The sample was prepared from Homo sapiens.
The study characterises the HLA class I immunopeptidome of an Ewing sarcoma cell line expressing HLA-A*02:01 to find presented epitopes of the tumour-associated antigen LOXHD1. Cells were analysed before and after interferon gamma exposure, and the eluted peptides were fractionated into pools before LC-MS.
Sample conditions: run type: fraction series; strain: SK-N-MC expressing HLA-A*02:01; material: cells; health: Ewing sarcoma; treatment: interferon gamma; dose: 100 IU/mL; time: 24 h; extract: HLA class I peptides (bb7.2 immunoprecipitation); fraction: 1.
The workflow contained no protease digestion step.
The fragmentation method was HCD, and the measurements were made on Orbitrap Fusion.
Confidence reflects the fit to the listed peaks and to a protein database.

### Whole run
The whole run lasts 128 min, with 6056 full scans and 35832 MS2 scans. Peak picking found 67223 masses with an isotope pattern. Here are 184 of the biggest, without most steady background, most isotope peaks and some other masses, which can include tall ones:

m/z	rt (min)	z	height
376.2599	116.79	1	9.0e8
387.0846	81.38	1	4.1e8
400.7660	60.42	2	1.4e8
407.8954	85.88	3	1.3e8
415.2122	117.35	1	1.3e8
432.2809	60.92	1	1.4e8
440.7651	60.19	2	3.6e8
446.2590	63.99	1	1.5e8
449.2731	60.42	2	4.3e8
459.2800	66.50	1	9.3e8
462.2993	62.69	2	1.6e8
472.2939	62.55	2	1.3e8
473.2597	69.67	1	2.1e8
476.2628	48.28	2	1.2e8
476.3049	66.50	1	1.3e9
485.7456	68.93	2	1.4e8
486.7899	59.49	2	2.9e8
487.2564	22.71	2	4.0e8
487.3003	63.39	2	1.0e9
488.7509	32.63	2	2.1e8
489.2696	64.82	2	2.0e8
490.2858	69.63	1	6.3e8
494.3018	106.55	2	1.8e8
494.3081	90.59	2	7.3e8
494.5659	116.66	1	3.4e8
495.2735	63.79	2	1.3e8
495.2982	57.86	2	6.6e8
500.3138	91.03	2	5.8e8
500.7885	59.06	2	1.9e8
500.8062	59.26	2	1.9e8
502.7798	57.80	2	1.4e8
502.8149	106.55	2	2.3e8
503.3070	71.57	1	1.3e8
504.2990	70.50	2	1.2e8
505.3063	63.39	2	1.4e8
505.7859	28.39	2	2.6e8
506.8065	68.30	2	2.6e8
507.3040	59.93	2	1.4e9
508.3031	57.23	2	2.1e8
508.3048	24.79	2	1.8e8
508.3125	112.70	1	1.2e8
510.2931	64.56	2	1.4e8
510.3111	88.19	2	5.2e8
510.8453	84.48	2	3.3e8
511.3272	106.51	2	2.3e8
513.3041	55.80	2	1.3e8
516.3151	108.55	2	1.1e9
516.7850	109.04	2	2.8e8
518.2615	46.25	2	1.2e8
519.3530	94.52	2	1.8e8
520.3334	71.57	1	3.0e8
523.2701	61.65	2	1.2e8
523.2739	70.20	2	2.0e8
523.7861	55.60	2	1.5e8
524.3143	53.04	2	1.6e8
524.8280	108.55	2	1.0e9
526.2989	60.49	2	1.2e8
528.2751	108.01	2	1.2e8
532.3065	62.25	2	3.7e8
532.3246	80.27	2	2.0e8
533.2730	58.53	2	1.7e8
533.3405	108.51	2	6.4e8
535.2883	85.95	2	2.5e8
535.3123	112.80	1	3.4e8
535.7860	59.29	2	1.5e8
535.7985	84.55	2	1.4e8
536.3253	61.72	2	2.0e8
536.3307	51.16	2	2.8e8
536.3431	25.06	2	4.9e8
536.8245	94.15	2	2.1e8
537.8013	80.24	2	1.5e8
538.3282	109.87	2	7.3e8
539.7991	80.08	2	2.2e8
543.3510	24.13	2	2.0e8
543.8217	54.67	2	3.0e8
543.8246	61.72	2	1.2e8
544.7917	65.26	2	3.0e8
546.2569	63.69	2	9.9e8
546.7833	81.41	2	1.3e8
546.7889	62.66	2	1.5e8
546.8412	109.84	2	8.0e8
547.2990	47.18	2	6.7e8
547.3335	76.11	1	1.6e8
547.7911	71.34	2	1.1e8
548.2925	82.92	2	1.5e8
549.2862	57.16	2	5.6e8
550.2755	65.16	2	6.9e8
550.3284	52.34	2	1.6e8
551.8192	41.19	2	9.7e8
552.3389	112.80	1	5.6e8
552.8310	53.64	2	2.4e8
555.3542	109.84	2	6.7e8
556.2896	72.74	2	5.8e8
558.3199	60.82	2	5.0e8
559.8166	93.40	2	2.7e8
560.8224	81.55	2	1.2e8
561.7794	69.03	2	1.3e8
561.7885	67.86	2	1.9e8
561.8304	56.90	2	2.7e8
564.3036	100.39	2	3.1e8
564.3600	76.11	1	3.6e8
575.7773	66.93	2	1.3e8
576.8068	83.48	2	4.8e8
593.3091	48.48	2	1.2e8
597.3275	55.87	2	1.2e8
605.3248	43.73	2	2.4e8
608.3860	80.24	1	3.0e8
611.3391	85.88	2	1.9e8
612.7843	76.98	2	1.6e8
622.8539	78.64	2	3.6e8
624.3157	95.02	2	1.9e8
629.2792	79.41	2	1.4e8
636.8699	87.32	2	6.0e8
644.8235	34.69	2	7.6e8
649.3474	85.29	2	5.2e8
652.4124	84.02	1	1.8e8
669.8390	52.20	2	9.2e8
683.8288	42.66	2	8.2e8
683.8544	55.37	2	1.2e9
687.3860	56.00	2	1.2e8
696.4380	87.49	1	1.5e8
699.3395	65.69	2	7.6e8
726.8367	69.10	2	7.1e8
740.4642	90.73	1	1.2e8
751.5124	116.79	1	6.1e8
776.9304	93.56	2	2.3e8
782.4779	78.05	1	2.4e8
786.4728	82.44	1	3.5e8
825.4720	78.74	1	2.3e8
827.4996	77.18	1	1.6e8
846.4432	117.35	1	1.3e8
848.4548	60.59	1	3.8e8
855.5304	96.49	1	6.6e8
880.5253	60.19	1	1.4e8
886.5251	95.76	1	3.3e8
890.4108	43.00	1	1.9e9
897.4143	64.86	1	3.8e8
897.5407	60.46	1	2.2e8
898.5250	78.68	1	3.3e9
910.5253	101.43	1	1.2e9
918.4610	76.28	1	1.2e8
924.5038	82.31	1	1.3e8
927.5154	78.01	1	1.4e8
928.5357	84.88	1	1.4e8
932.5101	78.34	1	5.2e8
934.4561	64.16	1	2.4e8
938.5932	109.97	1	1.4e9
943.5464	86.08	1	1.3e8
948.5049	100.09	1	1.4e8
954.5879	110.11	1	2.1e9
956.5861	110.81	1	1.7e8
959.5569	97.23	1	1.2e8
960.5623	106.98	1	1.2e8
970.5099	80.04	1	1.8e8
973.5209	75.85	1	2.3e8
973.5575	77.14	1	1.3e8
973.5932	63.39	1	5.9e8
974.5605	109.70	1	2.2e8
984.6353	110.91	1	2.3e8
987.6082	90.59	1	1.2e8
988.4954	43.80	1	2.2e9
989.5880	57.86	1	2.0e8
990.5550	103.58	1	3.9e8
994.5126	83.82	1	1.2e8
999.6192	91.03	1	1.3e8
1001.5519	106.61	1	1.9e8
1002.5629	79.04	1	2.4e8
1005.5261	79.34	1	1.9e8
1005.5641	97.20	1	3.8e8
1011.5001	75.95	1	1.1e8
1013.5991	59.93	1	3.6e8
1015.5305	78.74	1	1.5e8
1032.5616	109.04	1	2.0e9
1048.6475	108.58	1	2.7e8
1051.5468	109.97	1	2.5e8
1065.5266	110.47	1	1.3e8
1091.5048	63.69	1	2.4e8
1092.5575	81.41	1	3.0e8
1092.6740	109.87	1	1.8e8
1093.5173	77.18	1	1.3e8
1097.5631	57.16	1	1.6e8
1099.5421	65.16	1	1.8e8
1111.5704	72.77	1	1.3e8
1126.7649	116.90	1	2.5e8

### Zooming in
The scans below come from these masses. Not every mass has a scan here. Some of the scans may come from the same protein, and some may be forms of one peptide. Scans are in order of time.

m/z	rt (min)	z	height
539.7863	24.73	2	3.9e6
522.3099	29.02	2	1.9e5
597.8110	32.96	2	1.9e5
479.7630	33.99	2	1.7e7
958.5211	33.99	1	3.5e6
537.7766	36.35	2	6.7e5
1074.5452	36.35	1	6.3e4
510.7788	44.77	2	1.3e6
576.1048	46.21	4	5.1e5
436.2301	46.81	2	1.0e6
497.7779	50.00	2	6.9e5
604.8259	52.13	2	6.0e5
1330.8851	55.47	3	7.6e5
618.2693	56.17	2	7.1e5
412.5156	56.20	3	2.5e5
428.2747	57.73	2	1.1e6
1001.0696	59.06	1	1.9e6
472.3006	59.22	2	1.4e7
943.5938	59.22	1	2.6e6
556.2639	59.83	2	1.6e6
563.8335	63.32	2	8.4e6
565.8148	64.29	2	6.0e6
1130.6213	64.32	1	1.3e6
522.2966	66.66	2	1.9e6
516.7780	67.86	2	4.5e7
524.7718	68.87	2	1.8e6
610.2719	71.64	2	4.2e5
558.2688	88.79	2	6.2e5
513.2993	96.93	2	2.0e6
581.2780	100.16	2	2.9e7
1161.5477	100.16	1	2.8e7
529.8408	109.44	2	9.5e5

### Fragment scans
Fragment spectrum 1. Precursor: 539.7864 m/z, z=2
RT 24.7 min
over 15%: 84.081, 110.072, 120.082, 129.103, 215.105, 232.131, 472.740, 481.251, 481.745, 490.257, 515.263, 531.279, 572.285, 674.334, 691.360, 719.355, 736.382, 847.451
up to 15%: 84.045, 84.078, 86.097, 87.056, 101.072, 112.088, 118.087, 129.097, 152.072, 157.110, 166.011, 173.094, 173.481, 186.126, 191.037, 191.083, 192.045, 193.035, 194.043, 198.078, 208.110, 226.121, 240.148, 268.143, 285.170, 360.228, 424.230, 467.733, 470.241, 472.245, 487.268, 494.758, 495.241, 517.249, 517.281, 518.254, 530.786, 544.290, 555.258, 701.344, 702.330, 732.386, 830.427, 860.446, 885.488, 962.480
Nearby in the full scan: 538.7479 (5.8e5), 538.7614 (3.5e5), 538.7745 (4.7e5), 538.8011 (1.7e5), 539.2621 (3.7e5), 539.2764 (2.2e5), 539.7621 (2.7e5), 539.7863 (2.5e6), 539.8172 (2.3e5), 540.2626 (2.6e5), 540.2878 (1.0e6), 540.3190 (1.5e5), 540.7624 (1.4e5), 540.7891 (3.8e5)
Identified fragments:
| m/z | ion |
|---|---|
| 118.087 | y1 |
| 232.131 | y2 |
| 360.228 | y3 |
| 285.170 | b2 |
| 515.263 | b4 |
| 572.285 | b5 |
| 719.355 | b6 |
| 847.451 | b7 |
| 424.230 | b7^2 |
| 481.251 | b8^2 |
| 215.105 | y2-NH3 |
| 268.143 | b2-NH3 |
| 555.258 | b5-NH3 |
| 701.344 | b6-H2O |
| 702.330 | b6-NH3 |
| 830.427 | b7-NH3 |
| 472.245 | b8-H2O^2 |
| 472.740 | b8-NH3^2 |
| 487.268 | a4 |
| 544.290 | a5 |
| 691.360 | a6 |
| 530.786 | precursor-H2O^2 |
| 531.279 | precursor-NH3^2 |
| 84.045 | E-H2O immonium |
| 84.081 | K-NH3 immonium |
| 87.056 | N immonium |
| 101.072 | Q immonium |
| 112.088 | R-NH3 immonium |
| 120.082 | F immonium |
Sequence: RQTEGFKNV [almost certain, 99%]
Protein: Dipeptidyl peptidase 3 (DPP3, Q9NY33)

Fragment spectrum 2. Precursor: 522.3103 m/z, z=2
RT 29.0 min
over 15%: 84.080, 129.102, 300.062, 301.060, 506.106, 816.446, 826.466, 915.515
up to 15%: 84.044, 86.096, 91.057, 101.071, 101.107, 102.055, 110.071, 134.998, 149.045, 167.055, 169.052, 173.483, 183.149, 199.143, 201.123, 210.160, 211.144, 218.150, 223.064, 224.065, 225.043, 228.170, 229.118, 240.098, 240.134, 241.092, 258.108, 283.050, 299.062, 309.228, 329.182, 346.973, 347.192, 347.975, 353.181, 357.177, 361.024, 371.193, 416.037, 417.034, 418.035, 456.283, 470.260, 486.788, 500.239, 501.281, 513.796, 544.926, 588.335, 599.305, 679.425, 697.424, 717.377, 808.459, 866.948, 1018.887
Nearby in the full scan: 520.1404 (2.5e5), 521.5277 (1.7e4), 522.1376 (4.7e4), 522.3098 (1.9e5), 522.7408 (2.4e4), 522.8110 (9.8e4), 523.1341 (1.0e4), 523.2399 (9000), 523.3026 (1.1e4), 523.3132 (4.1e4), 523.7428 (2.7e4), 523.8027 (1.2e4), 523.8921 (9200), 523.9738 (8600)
Identified fragments:
| m/z | ion |
|---|---|
| 218.150 | y2 |
| 347.192 | y3 |
| 588.335 | y5 |
| 717.377 | y6 |
| 816.446 | y7 |
| 915.515 | y8 |
| 228.170 | b2 |
| 456.283 | b4 |
| 697.424 | b6 |
| 826.466 | b7 |
| 201.123 | y2-NH3 |
| 329.182 | y3-H2O |
| 210.160 | b2-H2O |
| 211.144 | b2-NH3 |
| 309.228 | b3-H2O |
| 808.459 | b7-H2O |
| 101.107 | a1 |
| 513.796 | precursor-NH3^2 |
| 353.181 | int EQL-H2O |
| 357.177 | int VEQ |
| 371.193 | int EQL |
| 470.260 | int VEQL |
| 84.044 | E-H2O immonium |
| 84.080 | K-NH3 immonium |
| 86.096 | L/I immonium |
| 101.071 | Q immonium |
| 102.055 | E immonium |
Sequence: KVVEQLEKA [almost certain, 99%]
Protein: Dipeptidyl peptidase 3 (DPP3, Q9NY33)

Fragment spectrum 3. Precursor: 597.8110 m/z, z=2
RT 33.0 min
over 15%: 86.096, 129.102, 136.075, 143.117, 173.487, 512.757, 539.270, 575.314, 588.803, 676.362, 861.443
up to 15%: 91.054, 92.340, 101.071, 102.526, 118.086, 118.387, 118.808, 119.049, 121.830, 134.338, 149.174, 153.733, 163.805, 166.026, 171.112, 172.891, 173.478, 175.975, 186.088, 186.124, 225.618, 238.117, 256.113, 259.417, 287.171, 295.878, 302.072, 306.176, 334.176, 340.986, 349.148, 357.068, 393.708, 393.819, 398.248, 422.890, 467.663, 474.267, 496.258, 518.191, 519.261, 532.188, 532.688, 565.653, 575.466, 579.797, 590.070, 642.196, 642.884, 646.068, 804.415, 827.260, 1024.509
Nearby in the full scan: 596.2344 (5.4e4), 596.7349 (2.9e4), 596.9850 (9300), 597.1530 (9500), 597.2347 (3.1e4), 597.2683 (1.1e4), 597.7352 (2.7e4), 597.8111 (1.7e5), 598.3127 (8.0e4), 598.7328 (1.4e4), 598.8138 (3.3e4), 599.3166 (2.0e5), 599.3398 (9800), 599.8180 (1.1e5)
Identified fragments:
| m/z | ion |
|---|---|
| 118.086 | y1 |
| 474.267 | y5 |
| 575.314 | y6 |
| 676.362 | y7 |
| 804.415 | y8 |
| 861.443 | y9 |
| 1024.509 | y10 |
| 512.757 | y10^2 |
| 171.112 | b2 |
| 334.176 | b3 |
| 519.261 | b5 |
| 539.270 | b11^2 |
| 393.708 | y8-H2O^2 |
| 143.117 | a2 |
| 588.803 | precursor-H2O^2 |
| 186.088 | int GQ |
| 186.124 | int GK |
| 287.171 | int TGK |
| 349.148 | int YGQ |
| 86.096 | L/I immonium |
| 101.071 | Q immonium |
| 136.075 | Y immonium |
Sequence: GLYGQTTGKGNV [almost certain, 99%]
Protein: Small COPII coat GTPase SAR1A (SAR1A, Q9NR31)

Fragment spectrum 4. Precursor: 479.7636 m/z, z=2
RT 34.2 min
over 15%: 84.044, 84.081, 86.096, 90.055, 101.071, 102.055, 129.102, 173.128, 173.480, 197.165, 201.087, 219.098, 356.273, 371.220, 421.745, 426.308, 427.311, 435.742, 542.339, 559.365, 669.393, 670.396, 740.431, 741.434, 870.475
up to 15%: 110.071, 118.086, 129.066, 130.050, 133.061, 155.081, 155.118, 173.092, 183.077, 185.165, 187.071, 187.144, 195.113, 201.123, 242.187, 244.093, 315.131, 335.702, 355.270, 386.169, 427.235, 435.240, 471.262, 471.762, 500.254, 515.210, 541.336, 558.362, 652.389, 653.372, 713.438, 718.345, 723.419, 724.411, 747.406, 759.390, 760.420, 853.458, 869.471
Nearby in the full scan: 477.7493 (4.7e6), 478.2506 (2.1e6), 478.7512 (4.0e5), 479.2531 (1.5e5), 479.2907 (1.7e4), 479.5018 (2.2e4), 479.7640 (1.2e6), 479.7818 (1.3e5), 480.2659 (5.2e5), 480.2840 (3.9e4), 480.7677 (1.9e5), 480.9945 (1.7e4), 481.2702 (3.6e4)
Identified fragments:
| m/z | ion |
|---|---|
| 90.055 | y1 |
| 219.098 | y2 |
| 242.187 | b2 |
| 355.270 | b3 |
| 426.308 | b4 |
| 541.336 | b5 |
| 669.393 | b6 |
| 740.431 | b7 |
| 869.471 | b8 |
| 435.240 | b8^2 |
| 201.087 | y2-H2O |
| 515.210 | y5-H2O |
| 315.131 | int ADQ |
| 386.169 | int ADQA |
| 84.044 | E-H2O immonium |
| 84.081 | K-NH3 immonium |
| 86.096 | L/I immonium |
| 101.071 | Q immonium |
| 102.055 | E immonium |
Sequence: KLLADQAEA [almost certain, 99%]
Protein: Large ribosomal subunit protein eL19 (RPL19, P84098)

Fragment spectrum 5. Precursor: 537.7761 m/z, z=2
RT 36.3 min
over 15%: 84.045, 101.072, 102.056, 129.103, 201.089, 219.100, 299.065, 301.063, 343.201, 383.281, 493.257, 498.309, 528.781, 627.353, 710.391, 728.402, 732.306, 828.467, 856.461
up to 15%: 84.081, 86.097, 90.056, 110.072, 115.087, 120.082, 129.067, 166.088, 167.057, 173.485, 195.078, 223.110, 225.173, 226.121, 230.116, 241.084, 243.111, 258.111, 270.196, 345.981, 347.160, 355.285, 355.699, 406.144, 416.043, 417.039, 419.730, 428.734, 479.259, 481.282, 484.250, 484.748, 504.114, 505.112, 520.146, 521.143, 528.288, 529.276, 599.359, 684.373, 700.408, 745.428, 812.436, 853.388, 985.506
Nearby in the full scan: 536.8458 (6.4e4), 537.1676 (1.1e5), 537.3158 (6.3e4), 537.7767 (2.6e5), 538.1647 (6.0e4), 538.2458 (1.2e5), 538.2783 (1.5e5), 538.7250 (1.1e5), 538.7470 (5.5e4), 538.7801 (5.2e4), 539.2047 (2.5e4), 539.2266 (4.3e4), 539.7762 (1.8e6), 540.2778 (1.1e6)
Identified fragments:
| m/z | ion |
|---|---|
| 90.056 | y1 |
| 219.100 | y2 |
| 347.160 | y3 |
| 270.196 | b2 |
| 383.281 | b3 |
| 498.309 | b4 |
| 627.353 | b5 |
| 728.402 | b6 |
| 856.461 | b7 |
| 428.734 | b7^2 |
| 985.506 | b8 |
| 493.257 | b8^2 |
| 201.089 | y2-H2O |
| 481.282 | b4-NH3 |
| 710.391 | b6-H2O |
| 355.699 | b6-H2O^2 |
| 419.730 | b7-H2O^2 |
| 484.250 | b8-H2O^2 |
| 484.748 | b8-NH3^2 |
| 355.285 | a3 |
| 599.359 | a5 |
| 700.408 | a6 |
| 828.467 | a7 |
| 230.116 | int TQ |
| 258.111 | int QE |
| 84.045 | E-H2O immonium |
| 86.097 | L/I immonium |
| 101.072 | Q immonium |
| 102.056 | E immonium |
Sequence: RILDETQEA [almost certain, 99%]
Protein: Charged multivesicular body protein 6 (CHMP6, Q96FZ7)

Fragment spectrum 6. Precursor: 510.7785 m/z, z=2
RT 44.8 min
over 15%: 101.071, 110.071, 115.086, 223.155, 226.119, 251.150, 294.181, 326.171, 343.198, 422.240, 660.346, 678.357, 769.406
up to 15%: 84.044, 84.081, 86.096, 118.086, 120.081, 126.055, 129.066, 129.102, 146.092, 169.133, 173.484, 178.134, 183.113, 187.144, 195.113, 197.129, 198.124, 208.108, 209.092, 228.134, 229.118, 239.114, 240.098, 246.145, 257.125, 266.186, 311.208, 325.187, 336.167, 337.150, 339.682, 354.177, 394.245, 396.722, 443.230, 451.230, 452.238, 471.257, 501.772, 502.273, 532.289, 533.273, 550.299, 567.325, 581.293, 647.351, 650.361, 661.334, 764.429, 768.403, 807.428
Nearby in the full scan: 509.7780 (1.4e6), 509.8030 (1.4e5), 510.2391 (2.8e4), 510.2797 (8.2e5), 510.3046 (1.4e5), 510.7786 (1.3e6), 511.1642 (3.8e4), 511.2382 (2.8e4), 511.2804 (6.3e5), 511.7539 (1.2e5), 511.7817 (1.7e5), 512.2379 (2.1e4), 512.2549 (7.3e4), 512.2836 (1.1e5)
Identified fragments:
| m/z | ion |
|---|---|
| 118.086 | y1 |
| 246.145 | y2 |
| 343.198 | y3 |
| 471.257 | y4 |
| 764.429 | y7 |
| 257.125 | b2 |
| 354.177 | b3 |
| 451.230 | b4 |
| 550.299 | b5 |
| 678.357 | b6 |
| 228.134 | y2-H2O |
| 229.118 | y2-NH3 |
| 325.187 | y3-H2O |
| 326.171 | y3-NH3 |
| 239.114 | b2-H2O |
| 240.098 | b2-NH3 |
| 336.167 | b3-H2O |
| 337.150 | b3-NH3 |
| 532.289 | b5-H2O |
| 533.273 | b5-NH3 |
| 660.346 | b6-H2O |
| 661.334 | b6-NH3 |
| 101.071 | a1 |
| 650.361 | a6 |
| 501.772 | precursor-H2O^2 |
| 169.133 | int PV-CO |
| 195.113 | int PP |
| 197.129 | int PV |
| 198.124 | int QP-CO |
| 226.119 | int QP |
| 294.181 | int PPV |
| 422.240 | int QPPV |
| 647.351 | int PPVQPQ |
| 84.044 | Q-NH3 immonium |
Sequence: QQPPVQPQV [almost certain, 99%]
Protein: Mediator of RNA polymerase II transcription subunit 15 (MED15, Q96RN5)

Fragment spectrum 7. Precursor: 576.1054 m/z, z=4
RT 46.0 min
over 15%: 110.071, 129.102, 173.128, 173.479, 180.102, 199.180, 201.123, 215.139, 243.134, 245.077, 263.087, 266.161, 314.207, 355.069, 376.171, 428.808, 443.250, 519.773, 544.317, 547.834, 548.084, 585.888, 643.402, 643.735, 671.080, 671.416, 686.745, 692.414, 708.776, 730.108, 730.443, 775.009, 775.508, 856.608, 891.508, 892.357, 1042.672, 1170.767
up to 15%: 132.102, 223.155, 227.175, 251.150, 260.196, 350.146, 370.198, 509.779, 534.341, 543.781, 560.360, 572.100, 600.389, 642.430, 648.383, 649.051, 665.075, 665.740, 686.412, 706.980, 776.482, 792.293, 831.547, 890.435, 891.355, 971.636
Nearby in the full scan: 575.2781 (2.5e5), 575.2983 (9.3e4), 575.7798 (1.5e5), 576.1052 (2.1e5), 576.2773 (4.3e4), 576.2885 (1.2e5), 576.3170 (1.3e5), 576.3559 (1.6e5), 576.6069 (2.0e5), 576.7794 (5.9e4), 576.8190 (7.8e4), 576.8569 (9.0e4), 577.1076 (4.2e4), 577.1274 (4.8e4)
Identified fragments:
| m/z | ion |
|---|---|
| 132.102 | y1 |
| 856.608 | y7 |
| 428.808 | y7^2 |
| 971.636 | y8 |
| 1042.672 | y9 |
| 1170.767 | y10 |
| 585.888 | y10^2 |
| 642.430 | y11^2 |
| 775.009 | y13^2 |
| 831.547 | y14^2 |
| 600.389 | y15^3 |
| 643.402 | y16^3 |
| 692.414 | y17^3 |
| 730.108 | y18^3 |
| 547.834 | y18^4 |
| 227.175 | b2 |
| 509.779 | b8^2 |
| 686.412 | b17^3 |
| 199.180 | a2 |
| 110.071 | H immonium |
| 548.084 | y18^4+i |
| 643.735 | y16^3+i |
| 686.745 | b17^3+i |
| 730.443 | y18^3+i |
| 775.508 | y13^2+i |
Sequence: ILM[+15.9949]EHIHKLKADKARKKLL [almost certain, 99%]
Protein: Large ribosomal subunit protein eL19 (RPL19, P84098)

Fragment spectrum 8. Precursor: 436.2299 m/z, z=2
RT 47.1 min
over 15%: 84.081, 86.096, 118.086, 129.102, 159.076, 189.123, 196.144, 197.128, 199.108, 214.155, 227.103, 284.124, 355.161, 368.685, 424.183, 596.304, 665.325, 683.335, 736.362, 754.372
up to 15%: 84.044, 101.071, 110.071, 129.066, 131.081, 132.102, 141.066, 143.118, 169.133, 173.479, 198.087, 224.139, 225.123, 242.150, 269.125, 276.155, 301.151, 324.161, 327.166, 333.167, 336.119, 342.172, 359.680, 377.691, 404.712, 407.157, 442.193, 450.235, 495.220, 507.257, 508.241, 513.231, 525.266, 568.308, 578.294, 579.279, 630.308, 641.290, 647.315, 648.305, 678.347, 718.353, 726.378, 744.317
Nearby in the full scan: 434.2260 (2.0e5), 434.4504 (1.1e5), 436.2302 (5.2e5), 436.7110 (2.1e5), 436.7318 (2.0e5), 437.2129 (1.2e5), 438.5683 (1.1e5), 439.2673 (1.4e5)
Identified fragments:
| m/z | ion |
|---|---|
| 118.086 | y1 |
| 189.123 | y2 |
| 276.155 | y3 |
| 630.308 | y7 |
| 242.150 | b2 |
| 525.266 | b5 |
| 596.304 | b6 |
| 683.335 | b7 |
| 754.372 | b8 |
| 224.139 | b2-H2O |
| 225.123 | b2-NH3 |
| 450.235 | b4-H2O |
| 507.257 | b5-H2O |
| 508.241 | b5-NH3 |
| 578.294 | b6-H2O |
| 579.279 | b6-NH3 |
| 665.325 | b7-H2O |
| 736.362 | b8-H2O |
| 101.071 | a1 |
| 214.155 | a2 |
| 568.308 | a6 |
| 726.378 | a8 |
| 129.066 | int GA |
| 131.081 | int AS-CO |
| 141.066 | int AS-H2O |
| 159.076 | int AS |
| 199.108 | int PE-CO |
| 227.103 | int PE |
| 284.124 | int PEG |
| 355.161 | int PEGA |
| 442.193 | int PEGAS |
| 513.231 | int PEGASA |
| 84.044 | E-H2O immonium |
| 86.096 | L/I immonium |
Sequence: QLPEGASAV [almost certain, 99%]
Protein: Charged multivesicular body protein 1a (CHMP1A, Q9HD42)

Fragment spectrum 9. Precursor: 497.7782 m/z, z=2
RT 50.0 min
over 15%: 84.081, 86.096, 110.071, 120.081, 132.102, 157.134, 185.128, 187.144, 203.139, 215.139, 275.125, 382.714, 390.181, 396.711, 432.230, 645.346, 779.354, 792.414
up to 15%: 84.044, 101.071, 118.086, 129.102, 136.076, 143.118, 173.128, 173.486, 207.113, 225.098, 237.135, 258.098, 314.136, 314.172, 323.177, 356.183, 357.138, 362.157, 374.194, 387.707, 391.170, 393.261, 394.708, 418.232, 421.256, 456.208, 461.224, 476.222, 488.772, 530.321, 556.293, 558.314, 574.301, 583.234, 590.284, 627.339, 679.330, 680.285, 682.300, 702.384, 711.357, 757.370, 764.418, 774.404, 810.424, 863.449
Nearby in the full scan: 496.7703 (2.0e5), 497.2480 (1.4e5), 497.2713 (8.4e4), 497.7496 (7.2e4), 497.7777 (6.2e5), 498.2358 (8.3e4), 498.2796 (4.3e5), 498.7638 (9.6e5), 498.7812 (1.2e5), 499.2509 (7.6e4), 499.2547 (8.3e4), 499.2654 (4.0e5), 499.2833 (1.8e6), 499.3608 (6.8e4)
Identified fragments:
| m/z | ion |
|---|---|
| 132.102 | y1 |
| 203.139 | y2 |
| 574.301 | y5 |
| 711.357 | y6 |
| 356.183 | y6^2 |
| 810.424 | y7 |
| 185.128 | b2 |
| 421.256 | b4 |
| 558.314 | b5 |
| 645.346 | b6 |
| 323.177 | b6^2 |
| 792.414 | b7 |
| 396.711 | b7^2 |
| 863.449 | b8 |
| 432.230 | b8^2 |
| 556.293 | y5-H2O |
| 627.339 | b6-H2O |
| 314.172 | b6-H2O^2 |
| 774.404 | b7-H2O |
| 387.707 | b7-H2O^2 |
| 157.134 | a2 |
| 393.261 | a4 |
| 530.321 | a5 |
| 764.418 | a7 |
| 488.772 | precursor-H2O^2 |
| 225.098 | int HS |
| 237.135 | int VH |
| 275.125 | int HH |
| 362.157 | int HHS |
| 374.194 | int VHH |
| 461.224 | int VHHS |
| 86.096 | L/I immonium |
| 110.071 | H immonium |
| 120.081 | F immonium |
Sequence: ALVHHSFAL [almost certain, 99%]
Protein: DNA polymerase alpha catalytic subunit (POLA1, P09884)

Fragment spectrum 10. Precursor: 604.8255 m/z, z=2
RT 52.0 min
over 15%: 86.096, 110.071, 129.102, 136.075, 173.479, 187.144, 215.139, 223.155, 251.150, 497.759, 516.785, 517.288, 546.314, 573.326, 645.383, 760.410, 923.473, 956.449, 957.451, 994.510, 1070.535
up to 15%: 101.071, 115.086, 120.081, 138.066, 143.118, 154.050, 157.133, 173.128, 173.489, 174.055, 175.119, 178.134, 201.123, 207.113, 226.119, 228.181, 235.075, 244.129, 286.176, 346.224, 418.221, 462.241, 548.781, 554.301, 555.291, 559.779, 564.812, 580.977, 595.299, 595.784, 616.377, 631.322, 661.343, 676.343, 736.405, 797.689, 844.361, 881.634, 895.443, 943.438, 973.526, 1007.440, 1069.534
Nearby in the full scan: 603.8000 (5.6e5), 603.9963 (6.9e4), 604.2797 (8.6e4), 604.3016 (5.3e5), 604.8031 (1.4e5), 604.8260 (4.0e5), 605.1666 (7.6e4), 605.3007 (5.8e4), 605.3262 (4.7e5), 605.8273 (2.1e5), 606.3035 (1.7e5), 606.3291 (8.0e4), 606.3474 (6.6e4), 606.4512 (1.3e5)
Identified fragments:
| m/z | ion |
|---|---|
| 517.288 | y4 |
| 645.383 | y5 |
| 760.410 | y6 |
| 923.473 | y7 |
| 462.241 | y7^2 |
| 994.510 | y8 |
| 497.759 | y8^2 |
| 554.301 | y9^2 |
| 215.139 | b2 |
| 286.176 | b3 |
| 187.144 | a2 |
| 86.096 | L/I immonium |
| 136.075 | Y immonium |
Sequence: TLAYDKGWRV [almost certain, 99%]
Protein: Pre-mRNA-processing-splicing factor 8 (PRPF8, Q6P2Q9)

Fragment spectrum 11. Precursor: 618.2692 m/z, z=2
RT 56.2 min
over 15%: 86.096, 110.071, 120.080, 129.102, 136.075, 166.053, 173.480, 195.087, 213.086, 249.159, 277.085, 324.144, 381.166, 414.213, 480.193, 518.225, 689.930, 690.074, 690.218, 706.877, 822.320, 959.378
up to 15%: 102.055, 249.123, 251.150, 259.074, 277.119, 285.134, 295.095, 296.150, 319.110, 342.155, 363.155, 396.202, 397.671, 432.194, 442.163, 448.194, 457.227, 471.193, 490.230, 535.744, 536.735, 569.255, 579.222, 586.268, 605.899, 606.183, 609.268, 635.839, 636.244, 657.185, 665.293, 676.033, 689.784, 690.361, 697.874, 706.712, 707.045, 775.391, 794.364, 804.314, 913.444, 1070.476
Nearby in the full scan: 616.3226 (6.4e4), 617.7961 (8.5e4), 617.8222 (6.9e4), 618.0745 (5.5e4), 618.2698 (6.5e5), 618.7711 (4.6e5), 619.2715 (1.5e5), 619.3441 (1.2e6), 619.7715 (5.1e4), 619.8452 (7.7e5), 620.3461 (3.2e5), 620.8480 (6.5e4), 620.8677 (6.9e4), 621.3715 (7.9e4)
Identified fragments:
| m/z | ion |
|---|---|
| 166.053 | y1 |
| 295.095 | y2 |
| 442.163 | y3 |
| 579.222 | y4 |
| 636.244 | y5 |
| 822.320 | y6 |
| 959.378 | y7 |
| 480.193 | y7^2 |
| 536.735 | y8^2 |
| 414.213 | b3 |
| 794.364 | b6 |
| 1070.476 | b8 |
| 535.744 | b8^2 |
| 277.085 | y2-H2O |
| 804.314 | y6-H2O |
| 448.194 | y7-CH4SO^2 |
| 471.193 | y7-H2O^2 |
| 396.202 | b3-H2O |
| 249.159 | a2 |
| 586.268 | precursor-CH4SO^2 |
| 609.268 | precursor-H2O^2 |
| 195.087 | int GH |
| 249.123 | int FE-CO |
| 251.150 | int LH |
| 277.119 | int FE |
| 285.134 | int HF |
| 296.150 | int HW-CO |
| 324.144 | int HW |
| 342.155 | int GHF |
| 381.166 | int HWG |
| 518.225 | int HWGH |
| 86.096 | L/I immonium |
| 102.055 | E immonium |
| 110.071 | H immonium |
| 120.080 | F immonium |
| 136.075 | Y immonium |
Sequence: YLHWGHFEM[+15.9949] [almost certain, 99%]
Protein: Large ribosomal subunit protein uL16m (MRPL16, Q9NX20)

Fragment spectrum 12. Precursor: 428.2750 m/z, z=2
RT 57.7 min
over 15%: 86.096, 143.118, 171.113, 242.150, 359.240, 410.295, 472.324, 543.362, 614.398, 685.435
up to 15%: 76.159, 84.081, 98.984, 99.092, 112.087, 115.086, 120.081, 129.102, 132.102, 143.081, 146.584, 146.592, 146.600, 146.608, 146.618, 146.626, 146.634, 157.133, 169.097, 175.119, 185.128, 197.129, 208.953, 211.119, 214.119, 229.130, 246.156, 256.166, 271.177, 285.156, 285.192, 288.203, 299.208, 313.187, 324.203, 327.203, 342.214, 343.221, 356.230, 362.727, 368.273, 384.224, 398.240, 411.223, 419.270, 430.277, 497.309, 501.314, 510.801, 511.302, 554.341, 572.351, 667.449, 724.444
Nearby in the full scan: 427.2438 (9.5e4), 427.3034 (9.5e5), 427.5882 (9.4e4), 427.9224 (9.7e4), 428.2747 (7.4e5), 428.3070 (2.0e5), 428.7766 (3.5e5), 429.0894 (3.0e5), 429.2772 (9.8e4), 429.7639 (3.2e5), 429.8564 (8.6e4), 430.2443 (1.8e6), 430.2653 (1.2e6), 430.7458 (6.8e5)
Identified fragments:
| m/z | ion |
|---|---|
| 132.102 | y1 |
| 288.203 | y2 |
| 359.240 | y3 |
| 472.324 | y4 |
| 543.362 | y5 |
| 614.398 | y6 |
| 685.435 | y7 |
| 343.221 | y7^2 |
| 171.113 | b2 |
| 242.150 | b3 |
| 313.187 | b4 |
| 384.224 | b5 |
| 497.309 | b6 |
| 724.444 | b8 |
| 362.727 | b8^2 |
| 271.177 | y2-NH3 |
| 342.214 | y3-NH3 |
| 143.118 | a2 |
| 285.192 | a4 |
| 356.230 | a5 |
| 419.270 | precursor-H2O^2 |
| 115.086 | int AA-CO |
| 143.081 | int AA |
| 157.133 | int AL-CO |
| 185.128 | int AL |
| 214.119 | int AAA |
| 256.166 | int AAL |
| 327.203 | int AAAL |
| 86.096 | L/I immonium |
| 112.087 | R-NH3 immonium |
Sequence: AVAAALARL [highly likely, 95%]
Protein: Signal peptide peptidase-like 2B (SPPL2B, Q8TCT7)

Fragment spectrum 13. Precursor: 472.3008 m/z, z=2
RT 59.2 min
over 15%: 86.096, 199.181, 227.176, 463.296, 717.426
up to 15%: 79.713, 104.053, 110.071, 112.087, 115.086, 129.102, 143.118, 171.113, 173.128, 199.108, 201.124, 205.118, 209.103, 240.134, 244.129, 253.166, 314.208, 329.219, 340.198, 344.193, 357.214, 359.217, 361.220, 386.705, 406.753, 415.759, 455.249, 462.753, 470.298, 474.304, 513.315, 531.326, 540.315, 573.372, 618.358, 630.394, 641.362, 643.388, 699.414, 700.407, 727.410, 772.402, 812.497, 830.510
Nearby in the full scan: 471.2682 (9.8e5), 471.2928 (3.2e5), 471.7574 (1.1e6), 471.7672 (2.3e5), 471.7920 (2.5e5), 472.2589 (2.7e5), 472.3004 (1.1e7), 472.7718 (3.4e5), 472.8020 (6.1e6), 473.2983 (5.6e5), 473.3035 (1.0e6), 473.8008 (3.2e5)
Identified fragments:
| m/z | ion |
|---|---|
| 205.118 | y2 |
| 361.220 | y3 |
| 474.304 | y4 |
| 573.372 | y5 |
| 630.394 | y6 |
| 717.426 | y7 |
| 359.217 | y7^2 |
| 830.510 | y8 |
| 415.759 | y8^2 |
| 227.176 | b2 |
| 314.208 | b3 |
| 470.298 | b5 |
| 344.193 | y3-NH3 |
| 699.414 | y7-H2O |
| 812.497 | y8-H2O |
| 406.753 | y8-H2O^2 |
| 199.181 | a2 |
| 463.296 | precursor-H2O^2 |
| 173.128 | int LS-CO |
| 201.124 | int LS |
| 244.129 | int SGV |
| 357.214 | int LSGV |
| 86.096 | L/I immonium |
| 112.087 | R-NH3 immonium |
Sequence: ILSGVIRSV [almost certain, 99%]
Protein: Syntaxin-binding protein 2 (STXBP2, Q15833)
Looks chimeric with: GLMTTVHAI, charge 2, m/z 471.76; its peaks: b2 171.113, y3 340.198, y5 540.315, y6 641.362, y7 772.402

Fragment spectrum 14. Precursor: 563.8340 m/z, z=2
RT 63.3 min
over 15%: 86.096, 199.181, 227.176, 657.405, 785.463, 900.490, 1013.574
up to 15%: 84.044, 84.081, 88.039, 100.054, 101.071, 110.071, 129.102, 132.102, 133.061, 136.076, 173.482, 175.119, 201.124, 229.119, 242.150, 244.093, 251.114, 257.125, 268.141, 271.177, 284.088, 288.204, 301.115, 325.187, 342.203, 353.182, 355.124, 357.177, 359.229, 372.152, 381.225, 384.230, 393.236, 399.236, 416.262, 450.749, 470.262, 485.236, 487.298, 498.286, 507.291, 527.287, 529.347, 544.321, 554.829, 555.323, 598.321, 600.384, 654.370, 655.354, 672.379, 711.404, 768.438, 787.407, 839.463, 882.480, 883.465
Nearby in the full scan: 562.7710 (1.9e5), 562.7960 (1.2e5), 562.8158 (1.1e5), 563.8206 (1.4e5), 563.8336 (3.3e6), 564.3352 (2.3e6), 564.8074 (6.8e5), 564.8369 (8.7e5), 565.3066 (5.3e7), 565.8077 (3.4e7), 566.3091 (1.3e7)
Identified fragments:
| m/z | ion |
|---|---|
| 132.102 | y1 |
| 288.204 | y2 |
| 416.262 | y3 |
| 529.347 | y4 |
| 600.384 | y5 |
| 657.405 | y6 |
| 785.463 | y7 |
| 393.236 | y7^2 |
| 900.490 | y8 |
| 450.749 | y8^2 |
| 1013.574 | y9 |
| 507.291 | y9^2 |
| 227.176 | b2 |
| 342.203 | b3 |
| 470.262 | b4 |
| 527.287 | b5 |
| 598.321 | b6 |
| 711.404 | b7 |
| 839.463 | b8 |
| 498.286 | b9^2 |
| 271.177 | y2-NH3 |
| 399.236 | y3-NH3 |
| 768.438 | y7-NH3 |
| 882.480 | y8-H2O |
| 883.465 | y8-NH3 |
| 199.181 | a2 |
| 554.829 | precursor-H2O^2 |
| 555.323 | precursor-NH3^2 |
| 201.124 | int LD-CO |
| 229.119 | int LD |
| 242.150 | int LQ |
| 244.093 | int DQ |
| 257.125 | int QGA |
| 301.115 | int DQG |
| 357.177 | int LDQ |
| 372.152 | int DQGA |
| 84.044 | Q-NH3 immonium |
| 86.096 | L/I immonium |
| 88.039 | D immonium |
| 101.071 | Q immonium |
Sequence: ILDQGALQRL [almost certain, 99%]
Protein: UDP-glucose 4-epimerase (GALE, Q14376)

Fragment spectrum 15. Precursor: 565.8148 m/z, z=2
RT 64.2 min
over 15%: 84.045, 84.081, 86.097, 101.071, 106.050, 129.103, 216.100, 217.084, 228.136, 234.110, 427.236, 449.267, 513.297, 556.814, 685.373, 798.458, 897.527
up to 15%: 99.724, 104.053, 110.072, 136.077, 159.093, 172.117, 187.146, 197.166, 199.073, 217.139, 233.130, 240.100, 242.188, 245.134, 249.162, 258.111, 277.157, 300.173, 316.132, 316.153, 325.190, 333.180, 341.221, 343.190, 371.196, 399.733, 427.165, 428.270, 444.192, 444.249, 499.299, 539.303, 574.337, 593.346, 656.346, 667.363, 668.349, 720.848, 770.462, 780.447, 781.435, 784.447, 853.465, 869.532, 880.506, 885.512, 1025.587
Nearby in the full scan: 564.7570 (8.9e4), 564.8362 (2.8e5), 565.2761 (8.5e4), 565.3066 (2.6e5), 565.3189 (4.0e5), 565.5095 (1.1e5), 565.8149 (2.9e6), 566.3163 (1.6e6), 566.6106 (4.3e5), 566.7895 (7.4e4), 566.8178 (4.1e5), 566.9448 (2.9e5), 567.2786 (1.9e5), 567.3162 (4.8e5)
Identified fragments:
| m/z | ion |
|---|---|
| 106.050 | y1 |
| 234.110 | y2 |
| 333.180 | y3 |
| 242.188 | b2 |
| 428.270 | b3 |
| 685.373 | b5 |
| 343.190 | b5^2 |
| 798.458 | b6 |
| 399.733 | b6^2 |
| 897.527 | b7 |
| 449.267 | b7^2 |
| 1025.587 | b8 |
| 513.297 | b8^2 |
| 216.100 | y2-H2O |
| 217.084 | y2-NH3 |
| 316.153 | y3-NH3 |
| 539.303 | b4-H2O |
| 667.363 | b5-H2O |
| 668.349 | b5-NH3 |
| 780.447 | b6-H2O |
| 781.435 | b6-NH3 |
| 880.506 | b7-NH3 |
| 770.462 | a6 |
| 869.532 | a7 |
| 556.814 | precursor-H2O^2 |
| 228.136 | int VQ |
| 240.100 | int EQ-H2O |
| 258.111 | int EQ |
| 300.173 | int LW |
| 316.132 | int WE |
| 341.221 | int QIV |
| 371.196 | int EQI |
| 444.192 | int WEQ |
| 84.045 | E-H2O immonium |
| 84.081 | K-NH3 immonium |
| 86.097 | L/I immonium |
| 101.071 | Q immonium |
| 159.093 | W immonium |
Sequence: KLWEQIVQS [almost certain, 99%]
Protein: F-box only protein 36 (FBXO36, Q8NEA4)

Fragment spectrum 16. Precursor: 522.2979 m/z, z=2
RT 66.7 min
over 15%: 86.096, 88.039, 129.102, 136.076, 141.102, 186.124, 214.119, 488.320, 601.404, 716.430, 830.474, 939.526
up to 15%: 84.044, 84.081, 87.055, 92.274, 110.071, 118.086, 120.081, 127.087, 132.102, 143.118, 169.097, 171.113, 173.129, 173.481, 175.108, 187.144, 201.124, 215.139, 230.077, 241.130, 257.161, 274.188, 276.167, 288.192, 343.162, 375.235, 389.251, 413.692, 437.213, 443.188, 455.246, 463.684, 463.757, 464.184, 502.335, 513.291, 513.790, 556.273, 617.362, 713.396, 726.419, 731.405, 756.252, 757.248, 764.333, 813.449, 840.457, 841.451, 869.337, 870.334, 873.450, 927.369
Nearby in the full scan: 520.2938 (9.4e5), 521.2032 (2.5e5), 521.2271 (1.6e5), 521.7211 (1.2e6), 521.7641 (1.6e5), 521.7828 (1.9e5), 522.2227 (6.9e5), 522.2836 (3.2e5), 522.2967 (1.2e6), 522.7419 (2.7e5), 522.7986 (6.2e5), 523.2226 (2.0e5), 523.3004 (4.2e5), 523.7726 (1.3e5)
Identified fragments:
| m/z | ion |
|---|---|
| 118.086 | y1 |
| 274.188 | y2 |
| 375.235 | y3 |
| 488.320 | y4 |
| 601.404 | y5 |
| 716.430 | y6 |
| 830.474 | y7 |
| 214.119 | b2 |
| 443.188 | b4 |
| 556.273 | b5 |
| 463.757 | b8^2 |
| 257.161 | y2-NH3 |
| 813.449 | y7-NH3 |
| 455.246 | b8-NH3^2 |
| 87.055 | a1 |
| 186.124 | a2 |
| 513.291 | precursor-H2O^2 |
| 187.144 | int LT-CO |
| 215.139 | int LT |
| 230.077 | int ND |
| 343.162 | int NDL |
| 86.096 | L/I immonium |
| 88.039 | D immonium |
Sequence: NVNDLLTRV [almost certain, 99%]
Protein: Beta-1-syntrophin (SNTB1, Q13884)

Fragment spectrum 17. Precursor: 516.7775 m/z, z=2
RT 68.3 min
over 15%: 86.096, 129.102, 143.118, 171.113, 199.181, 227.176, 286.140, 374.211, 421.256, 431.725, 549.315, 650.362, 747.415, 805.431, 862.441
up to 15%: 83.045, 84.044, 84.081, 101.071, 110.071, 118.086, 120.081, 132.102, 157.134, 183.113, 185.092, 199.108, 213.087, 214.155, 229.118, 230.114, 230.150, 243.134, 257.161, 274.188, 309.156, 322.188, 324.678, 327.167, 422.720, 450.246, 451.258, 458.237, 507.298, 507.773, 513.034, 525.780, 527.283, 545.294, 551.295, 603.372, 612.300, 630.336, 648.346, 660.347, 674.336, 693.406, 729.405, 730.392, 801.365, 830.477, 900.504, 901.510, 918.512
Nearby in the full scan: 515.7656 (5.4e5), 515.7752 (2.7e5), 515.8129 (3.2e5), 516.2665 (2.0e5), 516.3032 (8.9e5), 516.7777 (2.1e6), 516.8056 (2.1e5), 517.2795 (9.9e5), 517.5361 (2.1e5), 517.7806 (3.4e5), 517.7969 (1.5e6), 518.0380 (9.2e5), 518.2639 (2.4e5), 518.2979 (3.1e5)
Identified fragments:
| m/z | ion |
|---|---|
| 118.086 | y1 |
| 274.188 | y2 |
| 421.256 | y3 |
| 549.315 | y4 |
| 650.362 | y5 |
| 747.415 | y6 |
| 374.211 | y6^2 |
| 862.441 | y7 |
| 431.725 | y7^2 |
| 171.113 | b2 |
| 286.140 | b3 |
| 612.300 | b6 |
| 458.237 | b8^2 |
| 257.161 | y2-NH3 |
| 729.405 | y6-H2O |
| 730.392 | y6-NH3 |
| 422.720 | y7-H2O^2 |
| 143.118 | a2 |
| 507.773 | precursor-H2O^2 |
| 185.092 | int DP-CO |
| 199.108 | int PT |
| 213.087 | int DP |
| 229.118 | int LD |
| 230.114 | int TQ |
| 309.156 | int PTQ-H2O |
| 327.167 | int PTQ |
| 630.336 | int PTQFR |
| 84.044 | Q-NH3 immonium |
| 86.096 | L/I immonium |
| 101.071 | Q immonium |
| 120.081 | F immonium |
Sequence: GLDPTQFRV [almost certain, 99%]
Protein: DNA polymerase alpha catalytic subunit (POLA1, P09884)

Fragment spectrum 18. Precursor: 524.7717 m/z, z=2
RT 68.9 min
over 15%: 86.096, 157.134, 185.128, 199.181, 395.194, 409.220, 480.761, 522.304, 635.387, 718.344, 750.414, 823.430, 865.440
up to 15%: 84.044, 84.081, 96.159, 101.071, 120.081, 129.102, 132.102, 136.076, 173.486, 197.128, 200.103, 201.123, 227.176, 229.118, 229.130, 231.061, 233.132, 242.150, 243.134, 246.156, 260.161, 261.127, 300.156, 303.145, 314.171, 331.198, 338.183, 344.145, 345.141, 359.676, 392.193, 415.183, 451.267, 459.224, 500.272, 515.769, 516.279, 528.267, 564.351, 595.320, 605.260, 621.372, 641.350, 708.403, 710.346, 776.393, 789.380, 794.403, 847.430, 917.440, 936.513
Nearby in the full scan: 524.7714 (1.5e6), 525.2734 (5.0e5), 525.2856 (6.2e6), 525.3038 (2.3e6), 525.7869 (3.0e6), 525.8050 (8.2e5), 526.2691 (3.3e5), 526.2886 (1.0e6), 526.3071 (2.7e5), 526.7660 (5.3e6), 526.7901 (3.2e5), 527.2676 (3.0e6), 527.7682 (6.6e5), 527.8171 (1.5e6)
Identified fragments:
| m/z | ion |
|---|---|
| 132.102 | y1 |
| 260.161 | y2 |
| 331.198 | y3 |
| 261.127 | b2 |
| 605.260 | b5 |
| 718.344 | b6 |
| 789.380 | b7 |
| 917.440 | b8 |
| 242.150 | y2-H2O |
| 243.134 | y2-NH3 |
| 314.171 | y3-NH3 |
| 197.128 | b2-CH4SO |
| 233.132 | a2 |
| 515.769 | precursor-H2O^2 |
| 345.141 | int SEQ |
| 84.044 | E-H2O immonium |
| 86.096 | L/I immonium |
| 101.071 | Q immonium |
Sequence: M[+15.9949]ISEQIAQL [almost certain, 98%]
Protein: Collagen alpha-3(IX) chain (COL9A3, Q14050)
Looks chimeric with: ALDDIIYRA, charge 2, m/z 525.29; its peaks: b2 185.128, y2 246.156, b3 300.156, y3 409.220, b4 415.183, y4 522.304, b5 528.267, y5 635.387, b6 641.350, y6 750.414, y7 865.440

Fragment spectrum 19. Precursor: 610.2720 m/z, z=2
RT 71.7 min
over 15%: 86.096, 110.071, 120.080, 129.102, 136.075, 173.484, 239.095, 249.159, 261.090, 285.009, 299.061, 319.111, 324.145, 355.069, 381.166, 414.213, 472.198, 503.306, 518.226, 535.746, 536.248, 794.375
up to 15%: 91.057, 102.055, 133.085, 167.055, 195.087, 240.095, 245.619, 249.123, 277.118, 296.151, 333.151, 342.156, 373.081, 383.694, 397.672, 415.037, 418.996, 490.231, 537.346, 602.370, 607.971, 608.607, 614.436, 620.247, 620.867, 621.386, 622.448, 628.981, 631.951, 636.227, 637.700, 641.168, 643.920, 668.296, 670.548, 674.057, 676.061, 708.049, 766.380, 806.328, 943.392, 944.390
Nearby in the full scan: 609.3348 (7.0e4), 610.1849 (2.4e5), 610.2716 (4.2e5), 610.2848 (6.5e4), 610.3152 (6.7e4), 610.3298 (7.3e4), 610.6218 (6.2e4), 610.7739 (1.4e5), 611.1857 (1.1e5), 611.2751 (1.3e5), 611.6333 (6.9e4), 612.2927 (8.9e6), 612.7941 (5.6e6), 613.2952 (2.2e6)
Against scan 11, the neutral mass is about 15.99 Da lighter. Shared peaks include that scan's b3, b6 and b8^2. Moved by the same mass, divided by the ion's charge: scan 11's y5 to 620.247, y6 to 806.328, y7 to 943.392, y7^2 to 472.198.
Identified fragments:
| m/z | ion |
|---|---|
| 620.247 | y5 |
| 806.328 | y6 |
| 943.392 | y7 |
| 472.198 | y7^2 |
| 414.213 | b3 |
| 794.375 | b6 |
| 535.746 | b8^2 |
| 261.090 | y2-H2O |
| 249.159 | a2 |
| 766.380 | a6 |
| 342.156 | int GHF |
| 381.166 | int HWG |
| 518.226 | int HWGH |
| 86.096 | L/I immonium |
| 102.055 | E immonium |
| 110.071 | H immonium |
| 120.080 | F immonium |
| 136.075 | Y immonium |
| 536.248 | b8^2+i |
| 944.390 | y7+i |
Sequence: YLHWGHFEM [almost certain, 99%]
Protein: Large ribosomal subunit protein uL16m (MRPL16, Q9NX20)

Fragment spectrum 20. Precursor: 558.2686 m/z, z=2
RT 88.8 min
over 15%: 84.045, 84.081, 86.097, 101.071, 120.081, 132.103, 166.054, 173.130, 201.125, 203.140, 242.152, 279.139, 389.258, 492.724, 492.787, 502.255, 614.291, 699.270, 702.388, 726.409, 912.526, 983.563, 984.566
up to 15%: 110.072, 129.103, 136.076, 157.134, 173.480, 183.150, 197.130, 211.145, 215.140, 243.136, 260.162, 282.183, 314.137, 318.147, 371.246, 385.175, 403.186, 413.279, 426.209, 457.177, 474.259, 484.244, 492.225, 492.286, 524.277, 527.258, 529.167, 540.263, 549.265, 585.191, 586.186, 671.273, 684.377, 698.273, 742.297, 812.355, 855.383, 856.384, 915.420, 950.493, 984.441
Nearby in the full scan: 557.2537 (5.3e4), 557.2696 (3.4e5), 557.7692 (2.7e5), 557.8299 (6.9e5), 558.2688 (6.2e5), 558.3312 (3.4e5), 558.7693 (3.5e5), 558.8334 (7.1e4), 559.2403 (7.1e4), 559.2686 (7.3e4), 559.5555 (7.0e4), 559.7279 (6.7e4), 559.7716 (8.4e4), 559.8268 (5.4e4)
Identified fragments:
| m/z | ion |
|---|---|
| 166.054 | y1 |
| 279.139 | y2 |
| 426.209 | y3 |
| 527.258 | y4 |
| 614.291 | y5 |
| 915.420 | y8 |
| 201.125 | b2 |
| 403.186 | b4 |
| 502.255 | b5 |
| 950.493 | b9 |
| 215.140 | y2-CH4SO |
| 385.175 | b4-H2O |
| 484.244 | b5-H2O |
| 173.130 | a2 |
| 260.162 | a3 |
| 474.259 | a5 |
| 549.265 | precursor-H2O^2 |
| 86.097 | L/I immonium |
| 120.081 | F immonium |
Sequence: SLSDVSTFLM[+15.9949] [almost certain, 99%]
Protein: tRNA (guanosine(18)-2'-O)-methyltransferase TARBP1 (TARBP1, Q13395)
Looks chimeric with: KLFPDTPLAL, charge 2, m/z 557.83; its peaks: y1 132.103, y2 203.140, b3 389.258, y4 413.279, b6 702.388, y7 726.409, b8 912.526, b9 983.563

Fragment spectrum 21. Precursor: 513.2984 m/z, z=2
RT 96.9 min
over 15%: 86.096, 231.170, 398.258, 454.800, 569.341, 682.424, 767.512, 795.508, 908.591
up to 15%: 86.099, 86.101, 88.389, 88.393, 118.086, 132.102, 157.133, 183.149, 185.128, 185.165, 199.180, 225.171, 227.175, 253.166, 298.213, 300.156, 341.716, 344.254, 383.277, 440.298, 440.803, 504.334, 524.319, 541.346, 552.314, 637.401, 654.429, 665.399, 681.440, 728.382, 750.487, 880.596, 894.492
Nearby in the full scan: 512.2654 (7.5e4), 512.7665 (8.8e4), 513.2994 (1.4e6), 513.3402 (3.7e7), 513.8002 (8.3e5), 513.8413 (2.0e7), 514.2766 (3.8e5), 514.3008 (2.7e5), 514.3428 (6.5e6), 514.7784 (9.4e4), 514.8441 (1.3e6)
Identified fragments:
| m/z | ion |
|---|---|
| 132.102 | y1 |
| 728.382 | y6 |
| 185.128 | b2 |
| 298.213 | b3 |
| 894.492 | b8 |
| 157.133 | a2 |
| 86.096 | L/I immonium |
Sequence: ALLPLEQEL [more likely than not, 65%]; else none of these [less likely, 35%]
Protein: Peroxisome biogenesis factor 10 (PEX10, O60683), if the peptide is right

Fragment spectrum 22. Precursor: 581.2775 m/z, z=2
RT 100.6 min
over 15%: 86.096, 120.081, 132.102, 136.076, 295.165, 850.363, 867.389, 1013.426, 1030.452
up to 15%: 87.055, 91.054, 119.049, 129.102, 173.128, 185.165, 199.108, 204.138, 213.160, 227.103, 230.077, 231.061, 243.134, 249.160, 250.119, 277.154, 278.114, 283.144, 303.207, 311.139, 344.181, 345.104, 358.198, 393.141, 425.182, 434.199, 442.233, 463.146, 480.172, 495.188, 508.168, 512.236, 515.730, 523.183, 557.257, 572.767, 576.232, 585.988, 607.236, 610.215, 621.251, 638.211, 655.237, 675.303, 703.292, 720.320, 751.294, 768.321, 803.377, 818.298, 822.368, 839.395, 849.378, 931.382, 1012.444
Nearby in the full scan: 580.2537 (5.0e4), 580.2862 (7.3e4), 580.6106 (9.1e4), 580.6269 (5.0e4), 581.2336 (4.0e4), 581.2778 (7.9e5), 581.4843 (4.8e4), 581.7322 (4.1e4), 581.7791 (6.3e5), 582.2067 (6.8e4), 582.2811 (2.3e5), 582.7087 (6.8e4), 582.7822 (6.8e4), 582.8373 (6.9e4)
Identified fragments:
| m/z | ion |
|---|---|
| 132.102 | y1 |
| 295.165 | y2 |
| 442.233 | y3 |
| 213.160 | b2 |
| 557.257 | b5 |
| 720.320 | b6 |
| 867.389 | b7 |
| 1030.452 | b8 |
| 277.154 | y2-H2O |
| 931.382 | y7-H2O |
| 703.292 | b6-NH3 |
| 849.378 | b7-H2O |
| 850.363 | b7-NH3 |
| 1012.444 | b8-H2O |
| 1013.426 | b8-NH3 |
| 185.165 | a2 |
| 839.395 | a7 |
| 572.767 | precursor-NH3^2 |
| 230.077 | int DN |
| 231.061 | int DD |
| 250.119 | int NY-CO |
| 278.114 | int NY |
| 283.144 | int YF-CO |
| 311.139 | int YF |
| 345.104 | int DDN |
| 393.141 | int DNY |
| 425.182 | int NYF |
| 508.168 | int DDNY |
| 86.096 | L/I immonium |
| 87.055 | N immonium |
| 120.081 | F immonium |
| 136.076 | Y immonium |
Sequence: LVDDNYFYL [almost certain, 99%]
Protein: Pre-mRNA-processing-splicing factor 8 (PRPF8, Q6P2Q9)

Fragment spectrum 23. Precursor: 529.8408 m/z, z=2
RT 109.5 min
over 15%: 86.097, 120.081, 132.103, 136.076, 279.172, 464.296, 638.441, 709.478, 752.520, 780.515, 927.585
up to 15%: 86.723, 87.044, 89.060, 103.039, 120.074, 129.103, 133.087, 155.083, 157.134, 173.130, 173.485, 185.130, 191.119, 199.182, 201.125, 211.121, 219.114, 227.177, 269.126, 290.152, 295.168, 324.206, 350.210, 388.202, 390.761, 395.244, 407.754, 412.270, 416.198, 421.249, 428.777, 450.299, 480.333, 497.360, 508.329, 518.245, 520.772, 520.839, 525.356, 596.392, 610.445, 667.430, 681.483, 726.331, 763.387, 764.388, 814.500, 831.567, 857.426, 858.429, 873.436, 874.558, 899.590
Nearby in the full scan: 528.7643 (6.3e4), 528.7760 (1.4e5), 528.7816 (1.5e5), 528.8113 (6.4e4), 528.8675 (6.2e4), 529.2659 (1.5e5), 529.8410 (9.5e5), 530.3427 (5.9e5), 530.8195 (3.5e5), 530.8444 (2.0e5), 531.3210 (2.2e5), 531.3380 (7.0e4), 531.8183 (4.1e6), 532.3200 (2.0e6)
Identified fragments:
| m/z | ion |
|---|---|
| 132.103 | y1 |
| 279.172 | y2 |
| 350.210 | y3 |
| 421.249 | y4 |
| 874.558 | y8 |
| 185.130 | b2 |
| 412.270 | b4 |
| 525.356 | b5 |
| 638.441 | b6 |
| 709.478 | b7 |
| 780.515 | b8 |
| 390.761 | b8^2 |
| 927.585 | b9 |
| 464.296 | b9^2 |
| 395.244 | b4-NH3 |
| 508.329 | b5-NH3 |
| 157.134 | a2 |
| 497.360 | a5 |
| 610.445 | a6 |
| 681.483 | a7 |
| 752.520 | a8 |
| 899.590 | a9 |
| 520.839 | precursor-H2O^2 |
| 191.119 | int AF-CO |
| 199.182 | int LL-CO |
| 219.114 | int AF |
| 227.177 | int LL |
| 290.152 | int AAF |
| 86.097 | L/I immonium |
| 120.081 | F immonium |
Sequence: ALARLLAAFL [almost certain, 99%]
Protein: Signal peptide peptidase-like 2B (SPPL2B, Q8TCT7)

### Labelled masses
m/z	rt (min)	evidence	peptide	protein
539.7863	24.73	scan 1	RQTEGFKNV	DPP3
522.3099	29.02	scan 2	KVVEQLEKA	DPP3
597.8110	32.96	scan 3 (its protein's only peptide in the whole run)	GLYGQTTGKGNV	SAR1A (rests on one peptide)
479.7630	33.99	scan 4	KLLADQAEA	RPL19
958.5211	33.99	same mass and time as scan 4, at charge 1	KLLADQAEA	RPL19
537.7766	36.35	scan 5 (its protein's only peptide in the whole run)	RILDETQEA	CHMP6 (rests on one peptide)
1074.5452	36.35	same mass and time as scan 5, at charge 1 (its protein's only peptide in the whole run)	RILDETQEA	CHMP6 (rests on one peptide)
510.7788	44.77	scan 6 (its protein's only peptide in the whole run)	QQPPVQPQV	MED15 (rests on one peptide)
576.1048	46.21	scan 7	ILM[+15.9949]EHIHKLKADKARKKLL	RPL19
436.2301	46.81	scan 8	QLPEGASAV	CHMP1A
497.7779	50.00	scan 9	ALVHHSFAL	POLA1
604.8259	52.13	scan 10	TLAYDKGWRV	PRPF8
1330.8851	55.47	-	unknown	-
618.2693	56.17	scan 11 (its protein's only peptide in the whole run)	YLHWGHFEM[+15.9949]	MRPL16 (rests on one peptide)
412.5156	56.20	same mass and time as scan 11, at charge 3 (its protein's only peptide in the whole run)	YLHWGHFEM[+15.9949]	MRPL16 (rests on one peptide)
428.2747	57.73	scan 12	AVAAALARL	SPPL2B
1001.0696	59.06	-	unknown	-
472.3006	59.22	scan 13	ILSGVIRSV	STXBP2
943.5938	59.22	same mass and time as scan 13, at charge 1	ILSGVIRSV	STXBP2
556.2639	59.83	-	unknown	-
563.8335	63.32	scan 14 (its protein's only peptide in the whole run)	ILDQGALQRL	GALE (rests on one peptide)
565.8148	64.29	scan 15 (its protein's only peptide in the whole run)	KLWEQIVQS	FBXO36 (rests on one peptide)
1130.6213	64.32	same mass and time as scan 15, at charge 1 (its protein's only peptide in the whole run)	KLWEQIVQS	FBXO36 (rests on one peptide)
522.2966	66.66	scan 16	NVNDLLTRV	SNTB1
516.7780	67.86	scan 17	GLDPTQFRV	POLA1
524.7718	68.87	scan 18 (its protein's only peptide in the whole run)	M[+15.9949]ISEQIAQL	COL9A3 (rests on one peptide)
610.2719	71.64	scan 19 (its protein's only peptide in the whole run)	YLHWGHFEM	MRPL16 (rests on one peptide)
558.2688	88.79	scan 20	SLSDVSTFLM[+15.9949]	TARBP1
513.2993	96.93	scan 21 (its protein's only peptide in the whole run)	ALLPLEQEL (uncertain)	PEX10, if the peptide is right (rests on one peptide)
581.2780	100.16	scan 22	LVDDNYFYL	PRPF8
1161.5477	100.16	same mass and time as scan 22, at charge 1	LVDDNYFYL	PRPF8
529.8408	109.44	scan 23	ALARLLAAFL	SPPL2B

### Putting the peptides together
- Scans 1 and 2: 2 peptides of Dipeptidyl peptidase 3 (DPP3, Q9NY33). These scans cover residues 257-265 and 399-407 of its 737 residues.
- Scans 4 and 7: 2 peptides of Large ribosomal subunit protein eL19 (RPL19, P84098). These scans cover residues 137-161 of its 196 residues.
- Scans 9 and 17: 2 peptides of DNA polymerase alpha catalytic subunit (POLA1, P09884). These scans cover residues 562-570 and 1240-1248 of its 1462 residues.
- Scans 10 and 22: 2 peptides of Pre-mRNA-processing-splicing factor 8 (PRPF8, Q6P2Q9). These scans cover residues 249-257 and 1429-1438 of its 2335 residues.
- Scans 12 and 23: 2 peptides of Signal peptide peptidase-like 2B (SPPL2B, Q8TCT7). These scans cover residues 4-17 of its 592 residues.